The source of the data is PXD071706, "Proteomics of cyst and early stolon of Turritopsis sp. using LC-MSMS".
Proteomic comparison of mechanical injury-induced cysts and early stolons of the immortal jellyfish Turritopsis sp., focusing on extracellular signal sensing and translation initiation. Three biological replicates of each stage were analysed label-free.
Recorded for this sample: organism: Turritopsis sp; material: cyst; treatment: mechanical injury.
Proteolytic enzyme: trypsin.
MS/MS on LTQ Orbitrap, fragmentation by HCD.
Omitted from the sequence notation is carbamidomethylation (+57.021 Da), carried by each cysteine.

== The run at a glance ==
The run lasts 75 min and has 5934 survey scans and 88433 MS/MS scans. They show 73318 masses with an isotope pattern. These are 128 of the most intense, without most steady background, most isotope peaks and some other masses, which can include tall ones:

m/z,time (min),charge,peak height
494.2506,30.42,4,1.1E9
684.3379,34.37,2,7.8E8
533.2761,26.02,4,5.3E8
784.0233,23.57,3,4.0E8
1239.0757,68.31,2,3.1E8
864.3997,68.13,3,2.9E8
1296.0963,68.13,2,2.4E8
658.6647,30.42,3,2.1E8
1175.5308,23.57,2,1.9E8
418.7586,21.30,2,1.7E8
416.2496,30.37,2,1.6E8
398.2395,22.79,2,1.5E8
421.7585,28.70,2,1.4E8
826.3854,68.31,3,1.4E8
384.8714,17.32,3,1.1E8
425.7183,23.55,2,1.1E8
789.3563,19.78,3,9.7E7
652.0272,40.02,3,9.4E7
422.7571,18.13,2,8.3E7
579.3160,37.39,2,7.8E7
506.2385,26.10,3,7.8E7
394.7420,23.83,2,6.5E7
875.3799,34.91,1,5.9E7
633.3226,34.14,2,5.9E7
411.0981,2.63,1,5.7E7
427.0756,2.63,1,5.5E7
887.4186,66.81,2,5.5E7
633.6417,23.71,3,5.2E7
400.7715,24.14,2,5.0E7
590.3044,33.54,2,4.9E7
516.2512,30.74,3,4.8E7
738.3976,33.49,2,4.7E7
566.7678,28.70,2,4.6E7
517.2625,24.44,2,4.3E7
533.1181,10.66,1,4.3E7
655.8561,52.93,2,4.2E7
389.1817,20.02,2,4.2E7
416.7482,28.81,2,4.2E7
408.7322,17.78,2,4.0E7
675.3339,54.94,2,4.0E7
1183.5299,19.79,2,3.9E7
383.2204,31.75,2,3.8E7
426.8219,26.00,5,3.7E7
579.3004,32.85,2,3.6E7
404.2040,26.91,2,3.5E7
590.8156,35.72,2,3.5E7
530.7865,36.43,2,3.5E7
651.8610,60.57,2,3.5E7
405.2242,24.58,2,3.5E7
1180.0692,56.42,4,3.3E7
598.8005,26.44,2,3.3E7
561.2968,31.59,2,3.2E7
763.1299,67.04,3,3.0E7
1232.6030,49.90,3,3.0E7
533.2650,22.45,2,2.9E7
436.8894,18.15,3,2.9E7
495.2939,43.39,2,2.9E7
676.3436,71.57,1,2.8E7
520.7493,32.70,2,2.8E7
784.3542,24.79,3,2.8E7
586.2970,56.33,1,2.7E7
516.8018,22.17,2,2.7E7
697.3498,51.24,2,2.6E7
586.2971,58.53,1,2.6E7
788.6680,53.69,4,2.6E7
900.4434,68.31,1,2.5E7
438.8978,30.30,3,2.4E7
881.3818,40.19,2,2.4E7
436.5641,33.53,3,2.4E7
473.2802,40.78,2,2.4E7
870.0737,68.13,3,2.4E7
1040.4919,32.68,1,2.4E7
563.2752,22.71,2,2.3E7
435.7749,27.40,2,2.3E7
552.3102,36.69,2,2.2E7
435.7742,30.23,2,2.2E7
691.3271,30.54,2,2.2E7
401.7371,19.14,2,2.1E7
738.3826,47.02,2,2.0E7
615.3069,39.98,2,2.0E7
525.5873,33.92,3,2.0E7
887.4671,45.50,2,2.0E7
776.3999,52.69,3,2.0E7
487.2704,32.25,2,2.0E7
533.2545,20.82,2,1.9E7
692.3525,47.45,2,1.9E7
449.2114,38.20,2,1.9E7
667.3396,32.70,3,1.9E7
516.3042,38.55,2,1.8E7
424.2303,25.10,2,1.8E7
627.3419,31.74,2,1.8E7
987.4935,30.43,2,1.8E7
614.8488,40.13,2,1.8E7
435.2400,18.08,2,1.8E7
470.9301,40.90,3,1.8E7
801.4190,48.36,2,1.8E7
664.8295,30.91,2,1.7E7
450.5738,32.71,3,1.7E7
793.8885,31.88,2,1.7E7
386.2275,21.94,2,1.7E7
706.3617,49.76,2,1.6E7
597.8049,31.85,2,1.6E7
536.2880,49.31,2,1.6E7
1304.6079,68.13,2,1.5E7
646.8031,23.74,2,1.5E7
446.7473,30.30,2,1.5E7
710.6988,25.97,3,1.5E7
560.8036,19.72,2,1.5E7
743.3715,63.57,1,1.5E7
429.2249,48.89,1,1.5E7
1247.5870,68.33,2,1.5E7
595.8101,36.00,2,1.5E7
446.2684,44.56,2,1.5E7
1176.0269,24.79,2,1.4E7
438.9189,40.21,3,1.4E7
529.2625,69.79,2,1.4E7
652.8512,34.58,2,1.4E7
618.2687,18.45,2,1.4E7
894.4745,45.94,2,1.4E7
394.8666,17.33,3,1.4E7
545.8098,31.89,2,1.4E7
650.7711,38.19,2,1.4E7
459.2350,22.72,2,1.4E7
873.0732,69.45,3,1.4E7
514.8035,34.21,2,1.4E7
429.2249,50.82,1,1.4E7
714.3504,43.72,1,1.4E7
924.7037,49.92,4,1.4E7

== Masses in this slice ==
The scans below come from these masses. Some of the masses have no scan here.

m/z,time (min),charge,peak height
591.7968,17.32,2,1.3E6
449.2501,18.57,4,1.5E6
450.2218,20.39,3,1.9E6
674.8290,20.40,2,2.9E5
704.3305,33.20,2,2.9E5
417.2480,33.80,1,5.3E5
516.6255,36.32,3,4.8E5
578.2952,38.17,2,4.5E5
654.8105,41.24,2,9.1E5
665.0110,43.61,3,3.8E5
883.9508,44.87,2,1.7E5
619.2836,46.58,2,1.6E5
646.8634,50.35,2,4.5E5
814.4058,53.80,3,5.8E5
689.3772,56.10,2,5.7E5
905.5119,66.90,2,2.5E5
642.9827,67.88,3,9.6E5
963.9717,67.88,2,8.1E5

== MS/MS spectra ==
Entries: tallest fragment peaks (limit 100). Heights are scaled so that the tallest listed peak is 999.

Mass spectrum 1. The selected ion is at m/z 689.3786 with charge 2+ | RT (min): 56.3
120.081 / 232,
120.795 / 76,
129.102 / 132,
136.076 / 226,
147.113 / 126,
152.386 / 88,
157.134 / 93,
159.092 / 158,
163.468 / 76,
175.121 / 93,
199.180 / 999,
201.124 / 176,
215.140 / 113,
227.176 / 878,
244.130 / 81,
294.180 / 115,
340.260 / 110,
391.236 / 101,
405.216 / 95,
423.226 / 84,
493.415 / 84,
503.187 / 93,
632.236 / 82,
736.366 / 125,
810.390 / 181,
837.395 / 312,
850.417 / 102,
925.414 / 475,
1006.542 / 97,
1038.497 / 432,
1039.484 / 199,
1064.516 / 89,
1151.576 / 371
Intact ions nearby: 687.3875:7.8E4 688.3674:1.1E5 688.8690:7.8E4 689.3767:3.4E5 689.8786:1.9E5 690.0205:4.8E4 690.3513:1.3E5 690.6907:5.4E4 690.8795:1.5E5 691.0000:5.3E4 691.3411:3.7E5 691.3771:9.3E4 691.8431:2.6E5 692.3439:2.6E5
Call: ILLLDCNLEFK
Confidence: high, 99%
Fragment assignments: imm. F at 120.081, y1-H2O at 129.102, y1 at 147.113, a2 at 199.180, b2 at 227.176, y2 at 294.180, b3 at 340.260, y3-H2O at 405.216, y3 at 423.226, y6 at 810.390, y7 at 925.414, y8 at 1038.497, y9 at 1151.576

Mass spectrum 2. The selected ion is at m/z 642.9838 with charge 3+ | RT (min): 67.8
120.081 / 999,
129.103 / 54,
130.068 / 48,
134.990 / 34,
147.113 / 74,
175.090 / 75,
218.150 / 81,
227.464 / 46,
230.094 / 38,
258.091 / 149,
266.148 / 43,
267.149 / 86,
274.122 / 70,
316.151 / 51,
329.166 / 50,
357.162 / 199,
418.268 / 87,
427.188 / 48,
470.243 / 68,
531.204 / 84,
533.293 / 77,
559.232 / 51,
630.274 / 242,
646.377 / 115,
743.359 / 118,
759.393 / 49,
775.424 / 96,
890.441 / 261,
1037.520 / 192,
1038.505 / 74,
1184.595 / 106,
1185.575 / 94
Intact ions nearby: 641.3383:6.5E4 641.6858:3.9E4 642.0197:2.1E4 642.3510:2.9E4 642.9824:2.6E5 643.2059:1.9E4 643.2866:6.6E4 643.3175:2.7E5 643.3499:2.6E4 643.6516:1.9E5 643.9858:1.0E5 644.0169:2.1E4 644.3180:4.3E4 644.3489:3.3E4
Call: MAAPCVLFFDELDSIAK
Confidence: high, 99%
Fragment assignments: imm. F at 120.081, y1-H2O at 129.103, y1 at 147.113, a2 at 175.090, y2 at 218.150, internal-PC-CO at 230.094, internal-PC at 258.091, y5^2 at 267.149, b3 at 274.122, internal-LDS at 316.151, internal-PCV at 357.162, y4 at 418.268, internal-PCVL at 470.243, b5 at 531.204, y5 at 533.293, b6 at 630.274, y6 at 646.377, b7 at 743.359, y7 at 775.424, b8 at 890.441, y9 at 1037.520, y10 at 1184.595

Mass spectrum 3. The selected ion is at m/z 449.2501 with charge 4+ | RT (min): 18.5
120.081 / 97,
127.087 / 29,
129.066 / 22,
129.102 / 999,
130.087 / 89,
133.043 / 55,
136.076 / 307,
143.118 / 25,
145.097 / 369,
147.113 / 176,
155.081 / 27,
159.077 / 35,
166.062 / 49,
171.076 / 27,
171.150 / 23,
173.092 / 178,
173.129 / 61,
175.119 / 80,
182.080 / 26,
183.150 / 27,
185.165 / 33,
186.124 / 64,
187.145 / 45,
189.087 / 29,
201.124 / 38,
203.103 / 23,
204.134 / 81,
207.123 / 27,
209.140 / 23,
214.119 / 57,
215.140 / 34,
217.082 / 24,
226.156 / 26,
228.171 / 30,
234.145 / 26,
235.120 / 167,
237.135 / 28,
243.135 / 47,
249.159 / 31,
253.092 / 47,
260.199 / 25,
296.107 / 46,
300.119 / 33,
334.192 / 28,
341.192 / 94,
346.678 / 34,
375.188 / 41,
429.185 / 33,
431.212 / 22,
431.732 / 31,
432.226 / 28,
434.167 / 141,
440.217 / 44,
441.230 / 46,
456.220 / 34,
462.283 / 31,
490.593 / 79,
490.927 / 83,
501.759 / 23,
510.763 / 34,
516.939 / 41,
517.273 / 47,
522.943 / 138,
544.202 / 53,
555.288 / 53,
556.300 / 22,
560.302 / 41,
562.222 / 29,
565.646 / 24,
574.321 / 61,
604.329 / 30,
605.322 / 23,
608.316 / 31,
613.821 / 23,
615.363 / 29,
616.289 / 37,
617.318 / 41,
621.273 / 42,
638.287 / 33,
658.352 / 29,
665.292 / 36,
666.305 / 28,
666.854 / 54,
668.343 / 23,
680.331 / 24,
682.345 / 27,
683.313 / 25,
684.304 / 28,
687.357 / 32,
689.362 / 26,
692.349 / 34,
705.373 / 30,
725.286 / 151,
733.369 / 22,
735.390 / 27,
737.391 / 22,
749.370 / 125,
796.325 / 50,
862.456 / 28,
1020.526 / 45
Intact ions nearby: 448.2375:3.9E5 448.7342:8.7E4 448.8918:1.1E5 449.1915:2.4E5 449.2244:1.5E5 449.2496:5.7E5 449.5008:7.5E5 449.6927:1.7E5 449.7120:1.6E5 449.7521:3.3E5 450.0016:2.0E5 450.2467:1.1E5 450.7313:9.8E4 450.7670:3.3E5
Call: VKPHVNVGTIGHVDHGK
Confidence: high, 99%
Fragment assignments: y1-H2O at 129.102, y1-NH3 at 130.087, y1 at 147.113, y2-H2O at 186.124, y2 at 204.134, b2 at 228.171, y3 at 341.192, y6^2 at 346.678, y7^2 at 375.188, y8^2 at 431.732, y4 at 456.220, b4 at 462.283, y14^3 at 490.593, y14^3 M+1 at 490.927, y10-H2O^2 at 501.759, y10^2 at 510.763, y15^3 at 522.943, y5 at 555.288, y11^2 at 560.302, y16^3 at 565.646, y12-H2O^2 at 608.316, y12^2 at 617.318, y13^2 at 666.854, y6 at 692.349, y14^2 at 735.390, y7 at 749.370, y8 at 862.456, y10 at 1020.526

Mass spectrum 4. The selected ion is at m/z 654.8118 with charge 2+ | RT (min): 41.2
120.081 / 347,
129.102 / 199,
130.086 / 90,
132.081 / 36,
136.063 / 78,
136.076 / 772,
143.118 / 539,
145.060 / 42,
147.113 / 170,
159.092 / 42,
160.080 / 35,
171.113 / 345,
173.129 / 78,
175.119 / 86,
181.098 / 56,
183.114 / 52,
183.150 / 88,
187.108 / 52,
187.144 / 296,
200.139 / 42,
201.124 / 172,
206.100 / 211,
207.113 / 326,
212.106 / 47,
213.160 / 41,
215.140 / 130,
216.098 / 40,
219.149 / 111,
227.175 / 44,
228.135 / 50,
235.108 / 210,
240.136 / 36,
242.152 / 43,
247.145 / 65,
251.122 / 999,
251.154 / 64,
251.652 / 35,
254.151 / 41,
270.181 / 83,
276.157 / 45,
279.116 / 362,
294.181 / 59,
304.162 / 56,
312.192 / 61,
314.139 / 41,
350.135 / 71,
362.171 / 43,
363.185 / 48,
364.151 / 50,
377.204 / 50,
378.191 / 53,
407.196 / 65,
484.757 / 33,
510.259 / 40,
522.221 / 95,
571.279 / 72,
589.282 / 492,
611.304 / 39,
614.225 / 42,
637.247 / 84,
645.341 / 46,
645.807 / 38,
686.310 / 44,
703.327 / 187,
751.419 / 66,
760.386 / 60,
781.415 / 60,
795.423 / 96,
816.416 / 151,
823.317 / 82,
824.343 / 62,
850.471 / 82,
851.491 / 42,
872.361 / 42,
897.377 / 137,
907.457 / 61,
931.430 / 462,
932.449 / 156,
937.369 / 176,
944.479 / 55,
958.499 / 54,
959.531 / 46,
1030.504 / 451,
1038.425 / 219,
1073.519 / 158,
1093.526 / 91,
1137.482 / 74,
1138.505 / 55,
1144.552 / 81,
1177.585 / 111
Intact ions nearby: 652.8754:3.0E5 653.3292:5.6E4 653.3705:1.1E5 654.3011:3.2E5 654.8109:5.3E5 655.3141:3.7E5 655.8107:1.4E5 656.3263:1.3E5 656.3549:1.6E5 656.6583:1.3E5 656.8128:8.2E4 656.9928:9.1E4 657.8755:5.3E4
Call: unidentified

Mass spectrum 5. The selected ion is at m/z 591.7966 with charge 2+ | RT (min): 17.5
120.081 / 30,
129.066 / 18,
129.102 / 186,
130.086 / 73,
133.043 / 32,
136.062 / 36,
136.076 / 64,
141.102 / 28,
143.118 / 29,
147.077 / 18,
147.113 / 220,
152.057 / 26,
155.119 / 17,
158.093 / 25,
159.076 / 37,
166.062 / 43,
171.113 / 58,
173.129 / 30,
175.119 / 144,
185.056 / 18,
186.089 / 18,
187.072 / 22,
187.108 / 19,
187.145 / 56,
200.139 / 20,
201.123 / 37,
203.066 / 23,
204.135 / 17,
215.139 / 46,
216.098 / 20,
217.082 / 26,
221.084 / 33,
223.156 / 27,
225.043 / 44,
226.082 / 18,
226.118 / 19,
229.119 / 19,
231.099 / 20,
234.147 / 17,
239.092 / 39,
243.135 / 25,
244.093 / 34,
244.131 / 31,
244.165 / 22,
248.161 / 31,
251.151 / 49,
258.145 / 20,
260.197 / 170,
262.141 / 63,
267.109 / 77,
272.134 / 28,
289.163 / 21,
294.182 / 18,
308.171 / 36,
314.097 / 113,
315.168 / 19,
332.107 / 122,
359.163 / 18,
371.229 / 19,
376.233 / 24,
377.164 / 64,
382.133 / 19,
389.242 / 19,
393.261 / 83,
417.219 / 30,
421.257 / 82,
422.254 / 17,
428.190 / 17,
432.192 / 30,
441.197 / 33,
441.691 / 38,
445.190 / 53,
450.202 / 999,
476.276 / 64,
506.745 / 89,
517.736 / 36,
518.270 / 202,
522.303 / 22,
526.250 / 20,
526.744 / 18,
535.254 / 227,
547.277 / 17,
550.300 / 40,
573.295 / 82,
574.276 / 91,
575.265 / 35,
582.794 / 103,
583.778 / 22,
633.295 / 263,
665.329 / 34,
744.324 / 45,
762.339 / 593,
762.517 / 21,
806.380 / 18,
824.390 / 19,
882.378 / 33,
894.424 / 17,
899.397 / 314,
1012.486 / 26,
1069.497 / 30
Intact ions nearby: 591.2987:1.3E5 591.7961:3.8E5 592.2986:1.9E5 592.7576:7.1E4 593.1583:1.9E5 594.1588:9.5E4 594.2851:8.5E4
Call: LGIHEDTQNR
Confidence: high, 99%
Fragment assignments: a2 at 143.118, y1-NH3 at 158.093, b2 at 171.113, y1 at 175.119, internal-DT at 217.082, internal-IH-CO at 223.156, internal-IH at 251.151, internal-HE at 267.109, y2-NH3 at 272.134, y2 at 289.163, internal-GIH at 308.171, internal-HED at 382.133, a4 at 393.261, y3 at 417.219, b4 at 421.257, y7-H2O^2 at 441.197, y7-NH3^2 at 441.691, y7^2 at 450.202, y8^2 at 506.745, y4 at 518.270, a5 at 522.303, y9-H2O^2 at 526.250, y9-NH3^2 at 526.744, y9^2 at 535.254, b5 at 550.300, p-H2O^2 at 582.794, y5 at 633.295, b6 at 665.329, y6-H2O at 744.324, y6 at 762.339, y7-NH3 at 882.378, b8 at 894.424, y7 at 899.397, y8 at 1012.486, y9 at 1069.497

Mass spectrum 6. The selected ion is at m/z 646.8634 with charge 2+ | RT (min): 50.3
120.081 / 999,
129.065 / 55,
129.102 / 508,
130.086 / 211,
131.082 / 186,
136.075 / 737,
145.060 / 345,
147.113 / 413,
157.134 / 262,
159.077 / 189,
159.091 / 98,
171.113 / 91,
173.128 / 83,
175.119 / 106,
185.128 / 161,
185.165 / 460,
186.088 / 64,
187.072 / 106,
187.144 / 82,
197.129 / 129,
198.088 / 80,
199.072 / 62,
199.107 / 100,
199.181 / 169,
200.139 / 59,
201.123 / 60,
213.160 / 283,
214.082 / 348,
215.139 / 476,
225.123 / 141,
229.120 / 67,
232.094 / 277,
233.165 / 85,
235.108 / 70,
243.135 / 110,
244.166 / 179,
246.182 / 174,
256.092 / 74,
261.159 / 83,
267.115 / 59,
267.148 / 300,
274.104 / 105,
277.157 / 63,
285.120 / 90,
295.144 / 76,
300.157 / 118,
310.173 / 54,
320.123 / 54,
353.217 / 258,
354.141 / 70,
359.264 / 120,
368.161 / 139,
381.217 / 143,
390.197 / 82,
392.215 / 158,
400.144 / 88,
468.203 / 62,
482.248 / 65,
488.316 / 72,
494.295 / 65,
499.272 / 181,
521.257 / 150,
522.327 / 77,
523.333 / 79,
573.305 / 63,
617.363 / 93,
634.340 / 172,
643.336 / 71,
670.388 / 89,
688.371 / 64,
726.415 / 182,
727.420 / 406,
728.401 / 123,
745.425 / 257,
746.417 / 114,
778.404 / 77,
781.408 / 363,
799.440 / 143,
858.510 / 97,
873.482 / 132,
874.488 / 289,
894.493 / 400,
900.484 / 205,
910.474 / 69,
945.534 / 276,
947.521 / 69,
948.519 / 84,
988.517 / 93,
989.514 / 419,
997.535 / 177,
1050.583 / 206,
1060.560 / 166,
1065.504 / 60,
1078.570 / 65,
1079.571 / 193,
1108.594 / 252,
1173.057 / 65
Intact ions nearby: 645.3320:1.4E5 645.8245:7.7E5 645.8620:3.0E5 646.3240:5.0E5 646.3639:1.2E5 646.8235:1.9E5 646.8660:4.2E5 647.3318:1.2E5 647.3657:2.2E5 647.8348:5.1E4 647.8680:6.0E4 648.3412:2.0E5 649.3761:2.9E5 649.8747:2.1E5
Call: ELGVIFIESSAK
Confidence: high, 99%
Fragment assignments: imm. F at 120.081, y1-H2O at 129.102, y1-NH3 at 130.086, y1 at 147.113, y2-H2O at 200.139, y2-NH3 at 201.123, a2 at 215.139, b2-H2O at 225.123, b2 at 243.135, b3 at 300.157, b4-H2O at 381.217, y4 at 392.215, b5-H2O at 494.295, y5 at 521.257, y6 at 634.340, y7 at 781.408, y8 at 894.493, y10 at 1050.583

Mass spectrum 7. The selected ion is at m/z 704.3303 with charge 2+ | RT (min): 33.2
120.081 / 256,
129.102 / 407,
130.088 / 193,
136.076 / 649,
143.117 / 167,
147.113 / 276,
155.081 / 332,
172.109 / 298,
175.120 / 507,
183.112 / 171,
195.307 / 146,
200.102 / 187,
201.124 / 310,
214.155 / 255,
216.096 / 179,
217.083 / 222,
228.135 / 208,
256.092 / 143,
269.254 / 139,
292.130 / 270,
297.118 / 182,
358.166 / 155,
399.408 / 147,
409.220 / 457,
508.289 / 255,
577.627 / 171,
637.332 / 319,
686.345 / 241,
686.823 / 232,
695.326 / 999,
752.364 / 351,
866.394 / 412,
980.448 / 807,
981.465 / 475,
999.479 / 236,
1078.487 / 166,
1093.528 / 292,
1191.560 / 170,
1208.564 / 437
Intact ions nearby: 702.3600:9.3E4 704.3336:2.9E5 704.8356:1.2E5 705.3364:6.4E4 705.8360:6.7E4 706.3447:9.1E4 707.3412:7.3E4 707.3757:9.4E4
Call: QADLNNDEVSFR
Confidence: high, 99%
Fragment assignments: imm. F at 120.081, a2 at 172.109, y1 at 175.120, b2 at 200.102, internal-LN at 228.135, b3-H2O at 297.118, y3 at 409.220, y4 at 508.289, y5 at 637.332, p-H2O^2 at 695.326, y6 at 752.364, y7 at 866.394, y8 at 980.448, y9 at 1093.528, y10 at 1208.564

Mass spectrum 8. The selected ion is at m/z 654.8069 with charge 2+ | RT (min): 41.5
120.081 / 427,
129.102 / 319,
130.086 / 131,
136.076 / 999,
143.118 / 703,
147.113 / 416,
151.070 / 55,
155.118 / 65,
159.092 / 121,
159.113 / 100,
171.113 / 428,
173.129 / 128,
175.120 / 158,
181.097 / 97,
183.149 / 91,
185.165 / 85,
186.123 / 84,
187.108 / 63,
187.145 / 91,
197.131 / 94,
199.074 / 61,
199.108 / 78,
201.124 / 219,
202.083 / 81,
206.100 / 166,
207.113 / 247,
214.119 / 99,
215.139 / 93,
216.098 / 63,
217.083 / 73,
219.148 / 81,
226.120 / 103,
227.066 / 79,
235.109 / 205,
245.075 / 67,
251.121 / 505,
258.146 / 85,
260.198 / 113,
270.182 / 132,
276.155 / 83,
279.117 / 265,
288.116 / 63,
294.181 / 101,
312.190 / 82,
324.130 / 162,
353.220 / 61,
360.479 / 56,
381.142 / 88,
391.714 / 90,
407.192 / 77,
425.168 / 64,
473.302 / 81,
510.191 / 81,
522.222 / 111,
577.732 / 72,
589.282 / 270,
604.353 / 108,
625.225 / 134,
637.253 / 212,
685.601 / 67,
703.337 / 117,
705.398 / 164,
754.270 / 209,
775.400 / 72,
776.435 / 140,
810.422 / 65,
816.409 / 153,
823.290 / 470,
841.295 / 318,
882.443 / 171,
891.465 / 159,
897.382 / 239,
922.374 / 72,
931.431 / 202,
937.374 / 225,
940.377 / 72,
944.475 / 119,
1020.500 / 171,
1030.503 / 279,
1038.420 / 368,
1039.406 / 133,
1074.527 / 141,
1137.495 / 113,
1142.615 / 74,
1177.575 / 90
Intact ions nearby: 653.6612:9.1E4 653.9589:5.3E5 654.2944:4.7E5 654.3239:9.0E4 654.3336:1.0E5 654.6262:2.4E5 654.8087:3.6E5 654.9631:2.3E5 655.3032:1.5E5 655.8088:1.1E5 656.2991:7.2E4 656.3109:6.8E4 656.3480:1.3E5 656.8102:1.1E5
Call: unidentified

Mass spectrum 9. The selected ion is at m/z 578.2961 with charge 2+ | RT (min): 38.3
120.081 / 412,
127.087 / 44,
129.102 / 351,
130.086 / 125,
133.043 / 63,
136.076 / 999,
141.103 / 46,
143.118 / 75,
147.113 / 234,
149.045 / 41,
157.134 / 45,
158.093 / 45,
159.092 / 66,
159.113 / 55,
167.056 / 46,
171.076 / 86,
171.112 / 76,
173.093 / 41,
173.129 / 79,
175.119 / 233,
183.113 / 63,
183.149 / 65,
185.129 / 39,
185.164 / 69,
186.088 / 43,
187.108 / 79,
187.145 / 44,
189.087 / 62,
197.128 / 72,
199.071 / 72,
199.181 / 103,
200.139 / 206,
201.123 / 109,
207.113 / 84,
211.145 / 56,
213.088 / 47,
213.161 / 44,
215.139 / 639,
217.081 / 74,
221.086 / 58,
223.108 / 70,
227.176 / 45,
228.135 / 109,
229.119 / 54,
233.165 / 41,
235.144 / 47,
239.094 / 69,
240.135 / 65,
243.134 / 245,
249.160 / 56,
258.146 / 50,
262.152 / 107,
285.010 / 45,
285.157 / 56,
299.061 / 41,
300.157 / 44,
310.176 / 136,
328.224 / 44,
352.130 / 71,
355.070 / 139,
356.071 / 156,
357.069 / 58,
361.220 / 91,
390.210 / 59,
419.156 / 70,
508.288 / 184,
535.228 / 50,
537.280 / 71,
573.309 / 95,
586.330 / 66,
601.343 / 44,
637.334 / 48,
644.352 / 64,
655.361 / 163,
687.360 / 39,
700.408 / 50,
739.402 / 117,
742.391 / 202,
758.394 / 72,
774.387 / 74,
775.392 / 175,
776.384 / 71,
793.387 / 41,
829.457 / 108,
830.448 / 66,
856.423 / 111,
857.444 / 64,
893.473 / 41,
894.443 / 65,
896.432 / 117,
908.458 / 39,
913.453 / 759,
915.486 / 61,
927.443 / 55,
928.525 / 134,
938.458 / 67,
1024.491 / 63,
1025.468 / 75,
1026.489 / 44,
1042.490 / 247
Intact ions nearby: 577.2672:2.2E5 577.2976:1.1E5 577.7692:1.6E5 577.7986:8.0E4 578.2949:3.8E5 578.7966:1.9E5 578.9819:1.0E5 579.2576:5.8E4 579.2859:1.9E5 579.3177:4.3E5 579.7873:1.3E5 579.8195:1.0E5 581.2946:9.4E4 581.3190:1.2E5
Call: LEGNSFFVSR
Confidence: high, 99%
Fragment assignments: imm. F at 120.081, y1-NH3 at 158.093, y1 at 175.119, a2 at 215.139, b2 at 243.134, y2 at 262.152, b3 at 300.157, y3 at 361.220, y4 at 508.288, y5 at 655.361, y6 at 742.391, y7 at 856.423, b8 at 894.443, y8-NH3 at 896.432, y8 at 913.453, y9-H2O at 1024.491, y9-NH3 at 1025.468, y9 at 1042.490

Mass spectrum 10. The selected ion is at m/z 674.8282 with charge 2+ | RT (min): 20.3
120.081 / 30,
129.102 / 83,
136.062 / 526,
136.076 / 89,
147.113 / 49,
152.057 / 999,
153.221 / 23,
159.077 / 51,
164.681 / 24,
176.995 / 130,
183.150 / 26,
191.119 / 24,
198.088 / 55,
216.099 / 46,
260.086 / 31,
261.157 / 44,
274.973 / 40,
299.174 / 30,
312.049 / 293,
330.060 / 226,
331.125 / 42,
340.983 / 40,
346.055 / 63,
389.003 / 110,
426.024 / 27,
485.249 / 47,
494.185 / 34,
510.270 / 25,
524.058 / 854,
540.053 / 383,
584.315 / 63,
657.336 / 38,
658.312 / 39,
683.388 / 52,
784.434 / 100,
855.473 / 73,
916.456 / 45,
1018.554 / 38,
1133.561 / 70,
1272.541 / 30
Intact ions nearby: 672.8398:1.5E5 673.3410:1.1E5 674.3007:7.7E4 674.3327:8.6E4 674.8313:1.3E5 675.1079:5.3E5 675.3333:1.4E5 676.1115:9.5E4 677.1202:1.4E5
Call: ASGDYATVVSHNK
Confidence: high, 99%
Fragment assignments: y1-H2O at 129.102, imm. Y at 136.076, y1 at 147.113, b2 at 159.077, b3-H2O at 198.088, b3 at 216.099, y2 at 261.157, b4 at 331.125, y4 at 485.249, b5 at 494.185, y5 at 584.315, y6 at 683.388, y7 at 784.434, y8 at 855.473, y10 at 1133.561

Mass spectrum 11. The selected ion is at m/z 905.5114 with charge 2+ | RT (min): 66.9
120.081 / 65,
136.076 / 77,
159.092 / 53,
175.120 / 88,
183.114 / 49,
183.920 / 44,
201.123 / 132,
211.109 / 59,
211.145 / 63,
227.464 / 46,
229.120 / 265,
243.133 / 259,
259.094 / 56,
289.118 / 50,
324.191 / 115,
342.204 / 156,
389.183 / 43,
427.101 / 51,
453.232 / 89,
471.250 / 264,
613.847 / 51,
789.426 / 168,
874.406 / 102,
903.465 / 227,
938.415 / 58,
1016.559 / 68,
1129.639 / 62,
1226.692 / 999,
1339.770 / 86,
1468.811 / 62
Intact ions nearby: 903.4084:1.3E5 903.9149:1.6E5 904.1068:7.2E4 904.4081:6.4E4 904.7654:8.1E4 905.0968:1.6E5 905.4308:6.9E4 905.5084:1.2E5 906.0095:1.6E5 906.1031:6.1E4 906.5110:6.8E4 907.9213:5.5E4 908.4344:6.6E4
Call: EVIELPLINPELFQR
Confidence: low, 50%
Also possible: EVIELPLLNPELFQR - low, 50%
Fragment assignments, assuming the first: imm. F at 120.081, y1 at 175.120, a2 at 201.123, b2-H2O at 211.109, internal-LP at 211.145, b2 at 229.120, internal-IE at 243.133, b3-H2O at 324.191, b3 at 342.204, b4-H2O at 453.232, b4 at 471.250, y10^2 at 613.847, y6 at 789.426, y7 at 903.465, y8 at 1016.559, y9 at 1129.639, y10 at 1226.692, y11 at 1339.770, y12 at 1468.811

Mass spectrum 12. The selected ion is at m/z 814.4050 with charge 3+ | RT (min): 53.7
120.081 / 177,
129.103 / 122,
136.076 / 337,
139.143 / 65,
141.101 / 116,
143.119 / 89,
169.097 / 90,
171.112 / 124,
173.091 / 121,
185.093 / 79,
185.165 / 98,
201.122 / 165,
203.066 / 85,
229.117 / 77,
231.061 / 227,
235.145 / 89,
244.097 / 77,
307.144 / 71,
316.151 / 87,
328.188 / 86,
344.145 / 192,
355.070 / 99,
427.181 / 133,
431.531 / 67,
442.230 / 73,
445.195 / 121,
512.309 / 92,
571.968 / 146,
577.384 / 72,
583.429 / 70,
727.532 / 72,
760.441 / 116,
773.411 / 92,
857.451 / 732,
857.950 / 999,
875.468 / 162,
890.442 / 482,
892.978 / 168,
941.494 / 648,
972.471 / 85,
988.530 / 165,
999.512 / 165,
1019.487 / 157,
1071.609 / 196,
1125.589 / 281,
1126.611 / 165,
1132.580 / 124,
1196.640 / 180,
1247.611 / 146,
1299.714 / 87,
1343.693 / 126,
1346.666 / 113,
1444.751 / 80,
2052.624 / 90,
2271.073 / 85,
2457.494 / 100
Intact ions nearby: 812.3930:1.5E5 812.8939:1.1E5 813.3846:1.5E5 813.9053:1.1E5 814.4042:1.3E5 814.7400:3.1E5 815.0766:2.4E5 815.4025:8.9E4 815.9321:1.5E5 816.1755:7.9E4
Call: DDLTDPAPATTFAHLDANTVLSR
Confidence: high, 99%
Fragment assignments: imm. F at 120.081, internal-PA-CO at 141.101, internal-PA at 169.097, internal-AT at 173.091, internal-TV at 201.122, a2 at 203.066, internal-DL at 229.117, b2 at 231.061, a3 at 316.151, b3 at 344.145, b4-H2O at 427.181, b4 at 445.195, y7 at 760.441, y14^2 at 773.411, y16^2 at 857.451, y16^2 M+1 at 857.950, y8 at 875.468, y17^2 at 892.978, y18^2 at 941.494, y9 at 988.530, y10 at 1125.589, y11 at 1196.640, y12 at 1343.693, y13 at 1444.751

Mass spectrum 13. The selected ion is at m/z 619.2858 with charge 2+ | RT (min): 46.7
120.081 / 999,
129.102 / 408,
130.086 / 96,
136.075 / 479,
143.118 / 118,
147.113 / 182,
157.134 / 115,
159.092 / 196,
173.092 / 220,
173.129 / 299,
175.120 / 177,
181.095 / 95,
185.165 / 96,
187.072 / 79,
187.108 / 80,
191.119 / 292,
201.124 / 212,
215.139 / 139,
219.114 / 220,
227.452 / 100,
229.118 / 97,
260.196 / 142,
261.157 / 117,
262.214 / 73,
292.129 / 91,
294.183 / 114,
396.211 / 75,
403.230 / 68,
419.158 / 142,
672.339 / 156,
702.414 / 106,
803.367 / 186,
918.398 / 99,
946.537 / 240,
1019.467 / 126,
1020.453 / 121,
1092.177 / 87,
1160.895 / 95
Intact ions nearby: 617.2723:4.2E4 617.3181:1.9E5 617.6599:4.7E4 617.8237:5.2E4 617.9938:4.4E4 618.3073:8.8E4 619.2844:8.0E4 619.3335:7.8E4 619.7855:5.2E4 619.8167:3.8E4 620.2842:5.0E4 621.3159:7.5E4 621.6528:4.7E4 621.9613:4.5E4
Call: FATDMSGSFFK
Confidence: high, 99%
Fragment assignments: imm. F at 120.081, y1-H2O at 129.102, y1-NH3 at 130.086, y1 at 147.113, a2 at 191.119, b2 at 219.114, internal-GSF at 292.129, y2 at 294.183, internal-ATDM at 419.158, y6 at 672.339, y7 at 803.367, y8 at 918.398, y9 at 1019.467

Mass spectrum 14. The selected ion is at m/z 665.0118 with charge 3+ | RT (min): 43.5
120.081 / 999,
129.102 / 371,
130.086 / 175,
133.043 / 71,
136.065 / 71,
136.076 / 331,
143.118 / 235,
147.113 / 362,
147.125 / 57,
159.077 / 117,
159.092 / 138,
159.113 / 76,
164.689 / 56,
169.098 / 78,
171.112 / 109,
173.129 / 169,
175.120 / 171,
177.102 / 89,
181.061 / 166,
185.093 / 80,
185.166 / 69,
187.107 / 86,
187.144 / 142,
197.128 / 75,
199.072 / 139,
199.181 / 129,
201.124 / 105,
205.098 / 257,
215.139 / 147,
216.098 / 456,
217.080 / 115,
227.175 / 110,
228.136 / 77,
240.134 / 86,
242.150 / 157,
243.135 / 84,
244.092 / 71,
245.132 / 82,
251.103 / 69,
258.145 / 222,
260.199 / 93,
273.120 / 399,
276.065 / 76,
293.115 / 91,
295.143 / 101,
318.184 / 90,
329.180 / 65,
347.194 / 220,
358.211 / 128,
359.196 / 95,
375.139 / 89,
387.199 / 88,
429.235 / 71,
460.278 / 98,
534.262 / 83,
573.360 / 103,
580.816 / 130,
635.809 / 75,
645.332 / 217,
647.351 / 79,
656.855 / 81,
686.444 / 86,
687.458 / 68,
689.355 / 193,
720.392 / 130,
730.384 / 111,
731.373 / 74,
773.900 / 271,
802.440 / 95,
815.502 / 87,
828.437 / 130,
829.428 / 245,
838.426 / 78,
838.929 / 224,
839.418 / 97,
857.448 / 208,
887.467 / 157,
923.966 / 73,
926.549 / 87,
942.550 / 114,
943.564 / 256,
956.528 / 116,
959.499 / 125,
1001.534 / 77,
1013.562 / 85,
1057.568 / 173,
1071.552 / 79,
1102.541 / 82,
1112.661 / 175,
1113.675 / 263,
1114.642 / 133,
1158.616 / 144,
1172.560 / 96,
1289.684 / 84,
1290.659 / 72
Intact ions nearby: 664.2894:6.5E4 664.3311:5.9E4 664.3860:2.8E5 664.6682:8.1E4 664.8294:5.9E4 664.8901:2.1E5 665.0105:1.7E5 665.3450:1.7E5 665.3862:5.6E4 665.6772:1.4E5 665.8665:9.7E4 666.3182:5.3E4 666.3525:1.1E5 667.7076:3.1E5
Call: FGIESGLMTTVHATTATQK
Confidence: high, 99%
Fragment assignments: imm. F at 120.081, y1-H2O at 129.102, y1-NH3 at 130.086, y1 at 147.113, a2 at 177.102, b2 at 205.098, y2-NH3 at 258.145, b3 at 318.184, y3-H2O at 358.211, y3-NH3 at 359.196, y8^2 at 429.235, b5 at 534.262, y12^2 at 645.332, y7 at 720.392, y14^2 at 730.384, y15^2 at 773.900, y16-H2O^2 at 829.428, y16^2 at 838.426, y8 at 857.448, b18^2 at 923.966, y9 at 956.528, y10 at 1057.568, y11 at 1158.616

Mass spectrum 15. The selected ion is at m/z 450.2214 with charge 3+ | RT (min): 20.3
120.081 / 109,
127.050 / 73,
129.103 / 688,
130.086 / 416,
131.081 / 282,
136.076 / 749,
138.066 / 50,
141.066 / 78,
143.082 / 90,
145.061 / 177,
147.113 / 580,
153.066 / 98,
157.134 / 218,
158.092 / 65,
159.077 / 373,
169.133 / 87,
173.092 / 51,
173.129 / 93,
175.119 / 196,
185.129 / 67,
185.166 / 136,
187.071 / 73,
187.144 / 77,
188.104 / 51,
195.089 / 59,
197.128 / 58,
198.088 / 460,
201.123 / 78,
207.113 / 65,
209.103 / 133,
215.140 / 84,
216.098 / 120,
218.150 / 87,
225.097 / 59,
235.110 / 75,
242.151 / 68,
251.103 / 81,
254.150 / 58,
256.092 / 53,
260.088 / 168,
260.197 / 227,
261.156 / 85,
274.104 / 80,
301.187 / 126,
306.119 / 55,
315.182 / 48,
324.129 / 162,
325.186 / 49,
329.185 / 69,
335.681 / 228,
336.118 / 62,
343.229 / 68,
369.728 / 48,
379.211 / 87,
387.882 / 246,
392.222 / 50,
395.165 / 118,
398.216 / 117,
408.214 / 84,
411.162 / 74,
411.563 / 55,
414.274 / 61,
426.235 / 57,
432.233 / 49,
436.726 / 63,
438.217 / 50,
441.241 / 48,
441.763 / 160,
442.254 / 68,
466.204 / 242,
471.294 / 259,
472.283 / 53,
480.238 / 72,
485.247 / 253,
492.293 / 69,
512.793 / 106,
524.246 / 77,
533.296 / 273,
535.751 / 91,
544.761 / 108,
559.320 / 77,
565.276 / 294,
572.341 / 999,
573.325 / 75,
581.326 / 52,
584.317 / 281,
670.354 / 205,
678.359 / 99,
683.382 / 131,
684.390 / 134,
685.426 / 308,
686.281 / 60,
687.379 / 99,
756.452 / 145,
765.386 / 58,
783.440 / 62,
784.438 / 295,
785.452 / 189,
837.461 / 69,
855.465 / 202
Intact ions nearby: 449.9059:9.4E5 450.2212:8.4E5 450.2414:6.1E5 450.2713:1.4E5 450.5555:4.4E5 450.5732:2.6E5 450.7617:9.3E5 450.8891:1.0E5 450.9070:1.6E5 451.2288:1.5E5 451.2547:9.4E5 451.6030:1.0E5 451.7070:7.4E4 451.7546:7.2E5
Same neutral mass as scan 10, in a different charge state and at about the same time. Shared peaks include scan 10's b3, y1, y2, y4, y5, y6, y7 and y8.
Call: ASGDYATVVSHNK
Confidence: high, 99%
Fragment assignments: y1-H2O at 129.103, y1-NH3 at 130.086, y2^2 at 131.081, imm. Y at 136.076, b2-H2O at 141.066, y1 at 147.113, b2 at 159.077, a3 at 188.104, b3-H2O at 198.088, b3 at 216.098, internal-SGD at 260.088, y2 at 261.156, internal-GDY at 336.118, y3 at 398.216, y4 at 485.247, b11-H2O^2 at 535.751, b11^2 at 544.761, y5 at 584.317, y6 at 683.382, y7 at 784.438, y8-H2O at 837.461, y8 at 855.465

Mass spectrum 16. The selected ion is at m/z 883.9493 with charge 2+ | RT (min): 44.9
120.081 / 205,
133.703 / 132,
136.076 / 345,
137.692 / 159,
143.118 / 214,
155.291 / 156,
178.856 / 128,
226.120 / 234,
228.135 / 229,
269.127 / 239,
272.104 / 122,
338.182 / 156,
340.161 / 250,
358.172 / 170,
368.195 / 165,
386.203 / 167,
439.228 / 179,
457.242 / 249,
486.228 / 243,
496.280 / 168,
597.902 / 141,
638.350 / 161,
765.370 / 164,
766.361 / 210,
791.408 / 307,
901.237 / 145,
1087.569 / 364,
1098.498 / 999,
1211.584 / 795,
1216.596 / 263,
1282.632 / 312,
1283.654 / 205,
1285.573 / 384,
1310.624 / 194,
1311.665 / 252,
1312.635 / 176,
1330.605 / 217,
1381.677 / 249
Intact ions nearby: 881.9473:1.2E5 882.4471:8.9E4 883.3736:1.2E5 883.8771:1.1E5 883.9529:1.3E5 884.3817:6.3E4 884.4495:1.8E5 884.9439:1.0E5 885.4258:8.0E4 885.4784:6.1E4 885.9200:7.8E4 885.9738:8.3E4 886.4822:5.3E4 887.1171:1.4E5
Call: GAVSAAVISEEDAASYVK
Confidence: fairly high, 90%
Fragment assignments: imm. Y at 136.076, b3 at 228.135, b5-H2O at 368.195, b5 at 386.203, b6-H2O at 439.228, b6 at 457.242, y4 at 496.280, y6 at 638.350, y10 at 1098.498, y11 at 1211.584, y12 at 1310.624, y13 at 1381.677

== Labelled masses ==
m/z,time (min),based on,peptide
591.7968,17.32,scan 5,LGIHEDTQNR
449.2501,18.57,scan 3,VKPHVNVGTIGHVDHGK
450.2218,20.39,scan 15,ASGDYATVVSHNK
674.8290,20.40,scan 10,ASGDYATVVSHNK
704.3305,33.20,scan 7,QADLNNDEVSFR
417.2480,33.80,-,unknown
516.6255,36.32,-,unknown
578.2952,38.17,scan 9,LEGNSFFVSR
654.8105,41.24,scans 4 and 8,unknown
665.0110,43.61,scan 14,FGIESGLMTTVHATTATQK
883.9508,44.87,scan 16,GAVSAAVISEEDAASYVK
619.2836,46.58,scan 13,FATDMSGSFFK
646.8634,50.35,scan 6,ELGVIFIESSAK
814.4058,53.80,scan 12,DDLTDPAPATTFAHLDANTVLSR
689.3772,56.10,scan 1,ILLLDCNLEFK
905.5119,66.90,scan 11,EVIELPLINPELFQR (I or L uncertain)
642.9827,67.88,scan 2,MAAPCVLFFDELDSIAK
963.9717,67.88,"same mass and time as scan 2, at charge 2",MAAPCVLFFDELDSIAK